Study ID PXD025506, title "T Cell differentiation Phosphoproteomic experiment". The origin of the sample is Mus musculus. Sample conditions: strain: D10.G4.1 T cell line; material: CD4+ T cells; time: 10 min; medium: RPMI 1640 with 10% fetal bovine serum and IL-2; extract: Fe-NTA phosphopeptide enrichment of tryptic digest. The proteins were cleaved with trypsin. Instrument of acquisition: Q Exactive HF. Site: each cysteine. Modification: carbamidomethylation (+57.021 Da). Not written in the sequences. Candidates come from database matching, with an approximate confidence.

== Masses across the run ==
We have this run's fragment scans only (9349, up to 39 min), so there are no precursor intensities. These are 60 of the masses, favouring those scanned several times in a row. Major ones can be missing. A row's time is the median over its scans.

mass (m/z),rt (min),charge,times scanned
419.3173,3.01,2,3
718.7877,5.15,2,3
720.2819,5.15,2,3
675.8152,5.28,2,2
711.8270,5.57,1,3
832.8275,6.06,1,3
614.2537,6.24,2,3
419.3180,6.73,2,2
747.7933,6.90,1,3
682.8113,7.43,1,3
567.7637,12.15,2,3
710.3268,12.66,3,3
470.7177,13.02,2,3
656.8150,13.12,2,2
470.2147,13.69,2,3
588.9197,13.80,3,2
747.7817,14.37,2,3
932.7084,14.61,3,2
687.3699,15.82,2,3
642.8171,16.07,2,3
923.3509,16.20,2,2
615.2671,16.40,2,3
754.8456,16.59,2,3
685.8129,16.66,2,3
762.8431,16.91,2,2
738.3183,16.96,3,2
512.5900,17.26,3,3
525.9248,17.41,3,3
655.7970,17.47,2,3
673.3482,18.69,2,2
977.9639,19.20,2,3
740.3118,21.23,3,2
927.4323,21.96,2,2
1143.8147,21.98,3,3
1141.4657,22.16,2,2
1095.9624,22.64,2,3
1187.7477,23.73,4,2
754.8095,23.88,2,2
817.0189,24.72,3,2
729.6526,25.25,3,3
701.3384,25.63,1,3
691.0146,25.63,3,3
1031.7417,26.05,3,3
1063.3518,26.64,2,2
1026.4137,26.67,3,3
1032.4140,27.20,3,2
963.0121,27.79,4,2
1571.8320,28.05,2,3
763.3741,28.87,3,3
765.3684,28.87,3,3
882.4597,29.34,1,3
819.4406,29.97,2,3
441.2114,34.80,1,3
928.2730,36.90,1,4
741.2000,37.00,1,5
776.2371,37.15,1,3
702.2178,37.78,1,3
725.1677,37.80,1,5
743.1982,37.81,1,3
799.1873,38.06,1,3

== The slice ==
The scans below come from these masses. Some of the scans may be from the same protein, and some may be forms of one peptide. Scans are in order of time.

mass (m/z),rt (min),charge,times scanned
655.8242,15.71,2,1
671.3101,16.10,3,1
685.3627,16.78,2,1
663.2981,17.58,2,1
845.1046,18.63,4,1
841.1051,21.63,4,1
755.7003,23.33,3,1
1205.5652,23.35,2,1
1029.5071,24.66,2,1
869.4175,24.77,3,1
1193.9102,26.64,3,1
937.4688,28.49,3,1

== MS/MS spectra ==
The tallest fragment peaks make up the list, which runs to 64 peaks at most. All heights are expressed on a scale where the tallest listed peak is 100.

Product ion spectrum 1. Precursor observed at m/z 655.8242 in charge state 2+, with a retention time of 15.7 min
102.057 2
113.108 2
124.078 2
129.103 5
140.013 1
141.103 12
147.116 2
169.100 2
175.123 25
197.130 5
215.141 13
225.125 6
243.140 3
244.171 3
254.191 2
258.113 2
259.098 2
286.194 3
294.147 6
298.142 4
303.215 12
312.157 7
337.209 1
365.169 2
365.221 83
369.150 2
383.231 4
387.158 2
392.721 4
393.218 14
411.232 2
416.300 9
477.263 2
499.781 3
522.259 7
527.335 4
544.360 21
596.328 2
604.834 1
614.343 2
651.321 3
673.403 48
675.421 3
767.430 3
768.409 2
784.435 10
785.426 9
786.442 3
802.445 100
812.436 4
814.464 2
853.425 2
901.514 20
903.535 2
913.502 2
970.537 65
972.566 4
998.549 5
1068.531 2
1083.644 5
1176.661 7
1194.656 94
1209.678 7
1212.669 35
Labelled peaks: 102.06 (a1); 215.14 (a2); 225.13 (b2-18); 303.22 (y2); 312.16 (b3-98); 392.72 (y6-18^2); 416.30 (y3); 527.34 (y4-17); 544.36 (y4); 673.40 (y5); 784.44 (y6-18); 785.43 (y6-17); 802.45 (y6); 901.51 (y7); 970.54 (y8-98)
Possible identities:
1) ELS[Phospho]VEEQIKR [99%]
From: LIM domain and actin-binding protein 1 (Lima1, Q9ERG0)

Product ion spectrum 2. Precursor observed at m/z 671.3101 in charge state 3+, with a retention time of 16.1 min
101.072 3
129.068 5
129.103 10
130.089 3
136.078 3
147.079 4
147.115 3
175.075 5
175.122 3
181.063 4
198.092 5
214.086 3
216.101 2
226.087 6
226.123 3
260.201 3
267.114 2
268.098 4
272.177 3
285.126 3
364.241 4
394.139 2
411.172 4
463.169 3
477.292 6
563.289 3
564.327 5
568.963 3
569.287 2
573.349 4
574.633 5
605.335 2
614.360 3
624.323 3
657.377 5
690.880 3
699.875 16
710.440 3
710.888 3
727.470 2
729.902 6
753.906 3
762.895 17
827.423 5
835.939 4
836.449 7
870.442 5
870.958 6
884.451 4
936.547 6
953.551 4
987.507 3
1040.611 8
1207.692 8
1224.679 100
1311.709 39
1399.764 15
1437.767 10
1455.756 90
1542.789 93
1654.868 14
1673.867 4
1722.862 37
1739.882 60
Labelled peaks: 101.07 (Imm-Q); 147.08 (a2); 175.08 (b2); 175.12 (y1); 216.10 (internal-SQ); 272.18 (y2); 364.24 (y6^2); 477.29 (y8^2); 564.33 (y10^2); 690.88 (y13-18^2); 699.88 (y13^2); 710.44 (y6-17); 727.47 (y6); 762.90 (y15-98^2); 870.44 (y17-98^2); 936.55 (y8-17); 953.55 (y8); 1040.61 (y9); 1224.68 (y11); 1311.71 (y12); 1437.77 (y14-18); 1455.76 (y14); 1739.88 (y17-98)
Possible identities:
1) SSSQS[Phospho]GSSPSSPESVLRPR [75%]
2) SSS[Phospho]QSGSSPSSPESVLRPR [15%]
From: Leucine-rich repeat and calponin homology domain-containing protein 4 (Lrch4, Q921G6)

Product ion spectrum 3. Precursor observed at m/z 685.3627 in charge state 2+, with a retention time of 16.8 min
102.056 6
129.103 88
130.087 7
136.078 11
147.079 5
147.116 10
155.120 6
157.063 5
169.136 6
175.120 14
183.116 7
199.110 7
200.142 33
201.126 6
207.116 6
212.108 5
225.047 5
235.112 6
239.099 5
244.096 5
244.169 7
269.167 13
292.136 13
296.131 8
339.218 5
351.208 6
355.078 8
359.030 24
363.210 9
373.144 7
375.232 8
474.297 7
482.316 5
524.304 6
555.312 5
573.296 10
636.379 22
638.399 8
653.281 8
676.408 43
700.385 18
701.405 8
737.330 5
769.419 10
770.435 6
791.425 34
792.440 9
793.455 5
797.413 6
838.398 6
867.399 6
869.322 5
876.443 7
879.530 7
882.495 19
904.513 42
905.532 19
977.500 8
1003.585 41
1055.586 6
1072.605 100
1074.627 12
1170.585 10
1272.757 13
Labelled peaks: 175.12 (y1); 183.12 (b2-17); 200.14 (b2); 269.17 (b3-98); 636.38 (precursor-98^2); 676.41 (y6); 791.43 (y7); 904.51 (y8); 1003.59 (y9); 1072.61 (y10-98); 1170.59 (y10)
Possible identities:
1) AKS[Phospho]VIDTSTIVR [99%]
From: Striatin (Strn, O55106)

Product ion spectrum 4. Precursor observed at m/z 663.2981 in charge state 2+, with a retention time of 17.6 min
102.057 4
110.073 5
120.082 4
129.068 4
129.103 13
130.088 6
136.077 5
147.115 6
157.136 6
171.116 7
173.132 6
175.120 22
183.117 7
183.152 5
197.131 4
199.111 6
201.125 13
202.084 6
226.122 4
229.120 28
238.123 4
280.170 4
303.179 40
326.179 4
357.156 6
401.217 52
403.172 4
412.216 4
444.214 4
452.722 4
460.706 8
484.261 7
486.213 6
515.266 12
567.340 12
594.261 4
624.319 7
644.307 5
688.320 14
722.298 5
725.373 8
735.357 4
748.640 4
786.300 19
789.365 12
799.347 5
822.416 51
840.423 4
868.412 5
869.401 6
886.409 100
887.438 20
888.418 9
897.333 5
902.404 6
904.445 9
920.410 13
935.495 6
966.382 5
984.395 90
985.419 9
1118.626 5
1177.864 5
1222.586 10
Labelled peaks: 102.06 (Imm-E); 171.12 (internal-PT-28); 175.12 (y1); 199.11 (internal-PT); 201.13 (a2); 229.12 (b2); 401.22 (y3); 688.32 (y6-98); 789.37 (y7-98); 886.41 (y8-98); 966.38 (y8-18); 984.40 (y8)
Possible identities:
1) LDIPTGM[Oxidation]T[Phospho]PER [99%]
From: Kinesin-like protein KIF11 (Kif11, Q6P9P6)

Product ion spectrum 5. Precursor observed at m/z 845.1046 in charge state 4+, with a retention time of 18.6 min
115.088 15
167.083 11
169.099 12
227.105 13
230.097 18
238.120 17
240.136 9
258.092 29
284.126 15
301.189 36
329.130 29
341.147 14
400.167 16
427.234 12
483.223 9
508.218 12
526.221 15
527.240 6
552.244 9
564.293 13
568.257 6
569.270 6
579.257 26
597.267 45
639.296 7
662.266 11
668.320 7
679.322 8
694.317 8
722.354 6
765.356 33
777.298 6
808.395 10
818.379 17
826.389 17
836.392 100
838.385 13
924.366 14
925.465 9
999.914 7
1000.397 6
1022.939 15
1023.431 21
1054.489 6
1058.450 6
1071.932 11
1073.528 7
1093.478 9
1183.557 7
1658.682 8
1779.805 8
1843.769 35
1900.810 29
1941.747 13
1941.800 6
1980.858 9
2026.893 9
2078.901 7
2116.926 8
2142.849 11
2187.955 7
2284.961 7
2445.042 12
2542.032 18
Labelled peaks: 169.10 (internal-AP); 227.11 (internal-PE); 230.10 (internal-PC-28); 240.14 (internal-AAP); 258.09 (internal-PC); 284.13 (internal-GPE); 301.19 (y3); 329.13 (internal-APC); 341.15 (b4); 400.17 (internal-FDH); 427.23 (y5-98); 483.22 (internal-PEGGAA); 508.22 (b7-18); 526.22 (b7); 564.29 (y6-98); 568.26 (internal-PAAPCA); 569.27 (a8); 579.26 (b8-18); 597.27 (b8); 662.27 (y6); 679.32 (y7-98); 694.32 (b9); 765.36 (b10); 777.30 (y7); 808.40 (a11); 818.38 (b11-18); 826.39 (y8-98); 836.39 (b11); 924.37 (y8); 925.47 (y9-98); 999.91 (y18^2); 1022.94 (y20-98^2); 1023.43 (y9); 1054.49 (y10-98); 1058.45 (y21-98^2); 1071.93 (y20^2); 1093.48 (b13); 1183.56 (y11-98); 1843.77 (y17-98); 1900.81 (y18-98); 1941.75 (y17); 2078.90 (b24-18); 2142.85 (y20); 2542.03 (y24)
Possible identities:
1) GGPEGGAAPAAPCAAGSGPADTEM[Oxidation]EEVFDHGS[Phospho]PGK [99%]
From: SWI/SNF-related matrix-associated actin-dependent regulator of chromatin subfamily A member 5 (Smarca5, Q91ZW3)

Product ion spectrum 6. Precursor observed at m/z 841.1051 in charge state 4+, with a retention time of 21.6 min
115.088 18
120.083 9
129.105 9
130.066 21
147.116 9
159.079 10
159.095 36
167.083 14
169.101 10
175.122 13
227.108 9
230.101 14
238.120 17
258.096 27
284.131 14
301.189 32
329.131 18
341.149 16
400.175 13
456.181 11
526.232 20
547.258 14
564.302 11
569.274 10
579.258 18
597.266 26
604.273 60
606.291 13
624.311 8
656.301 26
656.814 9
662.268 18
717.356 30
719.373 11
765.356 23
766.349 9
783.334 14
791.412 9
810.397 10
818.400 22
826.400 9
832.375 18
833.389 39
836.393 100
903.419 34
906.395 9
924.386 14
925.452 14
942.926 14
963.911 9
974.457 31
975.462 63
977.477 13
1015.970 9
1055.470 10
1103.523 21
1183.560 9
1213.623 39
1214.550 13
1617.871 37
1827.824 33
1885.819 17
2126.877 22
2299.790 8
Against scan 5, this peptide measures about 16.00 Da lighter. Shared peaks include scan 5's b4, b7, b8, b10, b11, y3, y6 and y8. Moved by the same mass: scan 5's y20 to 2126.88.
Labelled peaks: 120.08 (Imm-F); 129.11 (y1-18); 147.12 (y1); 301.19 (y3); 329.13 (internal-APC); 341.15 (b4); 526.23 (b7); 564.30 (y6-98); 569.27 (a8); 579.26 (b8-18); 597.27 (b8); 662.27 (y6); 765.36 (b10); 818.40 (b11-18); 826.40 (y8-98); 836.39 (b11); 924.39 (y8); 925.45 (y9-98); 942.93 (y18-98^2); 1183.56 (y11-98); 1827.82 (y17-98); 2126.88 (y20)
Possible identities:
1) GGPEGGAAPAAPCAAGSGPADTEMEEVFDHGS[Phospho]PGK [90%]
From: SWI/SNF-related matrix-associated actin-dependent regulator of chromatin subfamily A member 5 (Smarca5, Q91ZW3)

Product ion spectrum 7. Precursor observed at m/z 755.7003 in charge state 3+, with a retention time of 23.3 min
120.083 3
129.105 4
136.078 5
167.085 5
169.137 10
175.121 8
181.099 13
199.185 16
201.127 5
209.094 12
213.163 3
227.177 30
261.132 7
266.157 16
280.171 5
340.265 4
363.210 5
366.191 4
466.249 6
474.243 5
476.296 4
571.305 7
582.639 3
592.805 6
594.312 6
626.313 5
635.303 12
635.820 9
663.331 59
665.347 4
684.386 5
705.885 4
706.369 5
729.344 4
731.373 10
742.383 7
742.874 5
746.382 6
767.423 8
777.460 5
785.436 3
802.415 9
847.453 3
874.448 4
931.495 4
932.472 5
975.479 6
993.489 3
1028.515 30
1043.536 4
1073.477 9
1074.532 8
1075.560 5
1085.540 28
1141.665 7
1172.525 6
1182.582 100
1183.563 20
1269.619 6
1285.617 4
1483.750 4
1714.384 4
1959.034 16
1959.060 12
Labelled peaks: 120.08 (Imm-F); 175.12 (y1); 181.10 (a2); 209.09 (b2); 366.19 (y6^2); 466.25 (y4); 474.24 (b5-98); 571.31 (b6-98); 594.31 (y5); 626.31 (y12-18^2); 635.30 (y12^2); 684.39 (b7-98); 731.37 (y6); 742.38 (y14^2); 785.44 (b8-98); 802.42 (y7); 847.45 (y16^2); 931.50 (y18-98^2); 993.49 (b19-18^2); 1028.52 (y9); 1085.54 (y10); 1182.58 (y11); 1269.62 (y12); 1483.75 (y14); 1959.03 (y19-98)
Possible identities:
1) [Gln->pyro-Glu]-QPPVS[Phospho]PLTLSPGPEAHQGFSR [90%]
From: CREB-regulated transcription coactivator 3 (Crtc3, Q91X84)

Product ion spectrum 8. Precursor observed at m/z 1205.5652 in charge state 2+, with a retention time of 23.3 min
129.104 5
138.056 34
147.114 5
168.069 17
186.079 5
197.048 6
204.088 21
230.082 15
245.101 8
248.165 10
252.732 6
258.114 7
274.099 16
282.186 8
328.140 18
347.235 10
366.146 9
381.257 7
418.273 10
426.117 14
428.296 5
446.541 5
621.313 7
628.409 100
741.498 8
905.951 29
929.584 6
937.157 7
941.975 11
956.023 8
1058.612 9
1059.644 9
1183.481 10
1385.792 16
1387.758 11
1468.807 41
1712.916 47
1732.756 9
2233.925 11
Labelled peaks: 129.10 (y1-18); 147.11 (y1); 230.08 (b2); 248.17 (y2); 258.11 (internal-GEA); 282.19 (internal-PLA); 347.24 (y3); 381.26 (internal-PLAV); 418.27 (y4); 426.12 (internal-PM[Oxidation]T[Phospho]); 628.41 (y6); 741.50 (y7); 905.95 (y16^2); 929.58 (y9); 1058.61 (y10); 1385.79 (y13); 1468.81 (y14-98); 1712.92 (y16-98)
Possible identities:
1) DNLGEAPM[Oxidation]T[Phospho]PTEETSLPLAVTK [85%]
2) something else [15%]
From: Neurobeachin-like protein 2 (Nbeal2, Q6ZQA0)

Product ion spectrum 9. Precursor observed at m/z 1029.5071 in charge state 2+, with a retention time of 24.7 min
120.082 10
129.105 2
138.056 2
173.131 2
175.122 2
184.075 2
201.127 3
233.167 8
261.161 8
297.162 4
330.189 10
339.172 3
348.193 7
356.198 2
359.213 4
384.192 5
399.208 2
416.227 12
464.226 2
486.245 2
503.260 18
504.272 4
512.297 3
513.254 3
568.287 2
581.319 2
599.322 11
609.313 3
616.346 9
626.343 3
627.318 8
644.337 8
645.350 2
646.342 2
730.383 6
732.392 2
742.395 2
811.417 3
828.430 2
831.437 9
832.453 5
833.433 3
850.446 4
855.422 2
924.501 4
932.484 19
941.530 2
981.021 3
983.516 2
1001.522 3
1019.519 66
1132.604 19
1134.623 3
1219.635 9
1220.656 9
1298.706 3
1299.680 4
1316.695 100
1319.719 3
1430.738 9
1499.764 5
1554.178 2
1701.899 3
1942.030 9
Labelled peaks: 120.08 (Imm-F); 173.13 (internal-SL-28); 175.12 (y1); 201.13 (internal-SL); 233.17 (a2); 261.16 (b2); 348.19 (b3); 416.23 (y4); 503.26 (y5); 599.32 (y6-17); 616.35 (y6); 644.34 (b6-98); 730.38 (y7); 828.43 (b8-98); 831.44 (y8); 850.45 (y17-98^2); 932.48 (y9); 1019.52 (y10); 1132.60 (y11); 1219.64 (y12); 1316.70 (y13); 1430.74 (y14); 1499.76 (y15-98)
Possible identities:
1) LFSLS[Phospho]NPSLSTTNLSGPSR [95%]
From: CREB-regulated transcription coactivator 3 (Crtc3, Q91X84)

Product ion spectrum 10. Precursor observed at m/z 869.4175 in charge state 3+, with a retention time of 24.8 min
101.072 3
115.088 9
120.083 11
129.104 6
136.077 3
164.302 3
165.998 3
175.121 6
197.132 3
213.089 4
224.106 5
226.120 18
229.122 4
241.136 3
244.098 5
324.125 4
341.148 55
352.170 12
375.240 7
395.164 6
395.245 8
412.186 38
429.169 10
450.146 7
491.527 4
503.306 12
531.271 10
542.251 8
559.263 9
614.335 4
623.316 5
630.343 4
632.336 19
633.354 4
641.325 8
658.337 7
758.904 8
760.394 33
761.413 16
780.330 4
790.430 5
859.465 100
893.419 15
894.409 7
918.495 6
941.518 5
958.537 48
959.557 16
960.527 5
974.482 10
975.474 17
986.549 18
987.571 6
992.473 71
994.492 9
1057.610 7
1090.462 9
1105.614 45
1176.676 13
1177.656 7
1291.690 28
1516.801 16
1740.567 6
Labelled peaks: 101.07 (Imm-Q); 120.08 (Imm-F); 175.12 (y1); 197.13 (internal-VP); 224.11 (b3-98); 226.12 (internal-QP); 229.12 (internal-DL); 244.10 (internal-QD); 341.15 (internal-PQD); 352.17 (b4-98); 375.24 (y3); 412.19 (internal-PQDA); 429.17 (internal-PSED); 450.15 (b4); 503.31 (y4); 542.25 (internal-PSEDL); 559.26 (internal-PQDAF); 614.34 (y5-18); 632.34 (y5); 641.33 (internal-PSEDLV); 758.90 (y13^2); 760.39 (y6); 780.33 (b8-98); 859.47 (y7); 893.42 (b9-98); 941.52 (y8-17); 958.54 (y8); 992.47 (b10-98); 1090.46 (b10); 1105.61 (y9); 1176.68 (y10); 1291.69 (y11); 1516.80 (y13)
Possible identities:
1) S[Phospho]PGQPSEDLVPQDAFVVQEQSIR [99%]
From: Zinc finger protein 496 (Znf496, Q5SXI5)

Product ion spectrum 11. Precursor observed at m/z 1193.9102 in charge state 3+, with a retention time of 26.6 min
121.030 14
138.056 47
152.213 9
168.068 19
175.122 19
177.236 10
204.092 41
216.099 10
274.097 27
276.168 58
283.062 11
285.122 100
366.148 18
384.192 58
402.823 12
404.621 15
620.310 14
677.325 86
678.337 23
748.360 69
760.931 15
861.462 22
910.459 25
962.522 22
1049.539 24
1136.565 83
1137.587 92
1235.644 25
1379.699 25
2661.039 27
Labelled peaks: 175.12 (y1); 216.10 (b2); 276.17 (y2); 285.12 (b3-98); 384.19 (b4-98); 620.31 (y5); 677.33 (y6); 748.36 (y7); 861.46 (y8); 910.46 (b10-98); 1049.54 (y10); 1136.57 (y11); 1235.64 (y12); 1379.70 (y14)
Possible identities:
1) SQS[Phospho]VPASTGLGWGPGLGTPLQEGSVSSTLAGTQDTR [40%]
2) SQSVPASTGLGWGPGLGT[Phospho]PLQEGSVSSTLAGTQDTR [20%]
3) SQSVPAS[Phospho]TGLGWGPGLGTPLQEGSVSSTLAGTQDTR [15%]
4) SQSVPAST[Phospho]GLGWGPGLGTPLQEGSVSSTLAGTQDTR [10%]
5) something else [15%]
From: Neurobeachin-like protein 2 (Nbeal2, Q6ZQA0)

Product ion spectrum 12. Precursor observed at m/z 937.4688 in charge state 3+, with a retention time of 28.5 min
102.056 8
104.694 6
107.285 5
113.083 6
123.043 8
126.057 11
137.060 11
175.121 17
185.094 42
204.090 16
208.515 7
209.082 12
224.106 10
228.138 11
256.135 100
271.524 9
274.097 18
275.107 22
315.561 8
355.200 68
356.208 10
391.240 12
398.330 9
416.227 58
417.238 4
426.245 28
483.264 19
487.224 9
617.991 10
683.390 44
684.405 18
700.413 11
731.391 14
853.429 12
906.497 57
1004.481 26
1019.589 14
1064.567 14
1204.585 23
Labelled peaks: 102.06 (Imm-E); 175.12 (y1); 185.09 (b2); 228.14 (a3); 256.14 (b3); 355.20 (b4); 416.23 (y4); 426.25 (b5); 483.26 (b6); 683.39 (y7); 906.50 (y10-98); 1004.48 (y10); 1204.59 (y12)
Possible identities:
1) [Acetyl]-AAAVAGPLAAGGEEAAASVSLPGS[Phospho]PGLPGSR [90%]
From: Leucine-rich repeat and calponin homology domain-containing protein 4 (Lrch4, Q921G6)

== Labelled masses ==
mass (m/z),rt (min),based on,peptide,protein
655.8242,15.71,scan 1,ELS[Phospho]VEEQIKR,Lima1
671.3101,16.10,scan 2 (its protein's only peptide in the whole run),SSSQS[Phospho]GSSPSSPESVLRPR (site uncertain),Lrch4 (rests on one peptide)
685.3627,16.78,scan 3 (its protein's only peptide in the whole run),AKS[Phospho]VIDTSTIVR,Strn (rests on one peptide)
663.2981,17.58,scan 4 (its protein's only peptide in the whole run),LDIPTGM[Oxidation]T[Phospho]PER,Kif11 (rests on one peptide)
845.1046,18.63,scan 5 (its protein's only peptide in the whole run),GGPEGGAAPAAPCAAGSGPADTEM[Oxidation]EEVFDHGS[Phospho]PGK,Smarca5 (rests on one peptide)
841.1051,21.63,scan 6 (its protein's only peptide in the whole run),GGPEGGAAPAAPCAAGSGPADTEMEEVFDHGS[Phospho]PGK,Smarca5 (rests on one peptide)
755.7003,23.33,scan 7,[Gln->pyro-Glu]-QPPVS[Phospho]PLTLSPGPEAHQGFSR,Crtc3
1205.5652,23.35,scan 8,DNLGEAPM[Oxidation]T[Phospho]PTEETSLPLAVTK,Nbeal2
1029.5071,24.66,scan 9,LFSLS[Phospho]NPSLSTTNLSGPSR,Crtc3
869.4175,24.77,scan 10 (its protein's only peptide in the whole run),S[Phospho]PGQPSEDLVPQDAFVVQEQSIR,Znf496 (rests on one peptide)
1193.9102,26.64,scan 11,SQS[Phospho]VPASTGLGWGPGLGTPLQEGSVSSTLAGTQDTR (site uncertain),Nbeal2
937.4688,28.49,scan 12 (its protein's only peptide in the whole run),[Acetyl]-AAAVAGPLAAGGEEAAASVSLPGS[Phospho]PGLPGSR,Lrch4 (rests on one peptide)

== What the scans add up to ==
- Scans 2 and 12: 2 peptides of Leucine-rich repeat and calponin homology domain-containing protein 4 (Lrch4, Q921G6). These scans cover residues 2-32 and 511-529 of its 680 residues.
- Scans 7 and 9: 2 peptides of CREB-regulated transcription coactivator 3 (Crtc3, Q91X84). These scans cover residues 366-384 and 387-407 of its 619 residues.
- Scans 8 and 11: 2 peptides of Neurobeachin-like protein 2 (Nbeal2, Q6ZQA0). These scans cover residues 756-791 and 1847-1868 of its 2742 residues.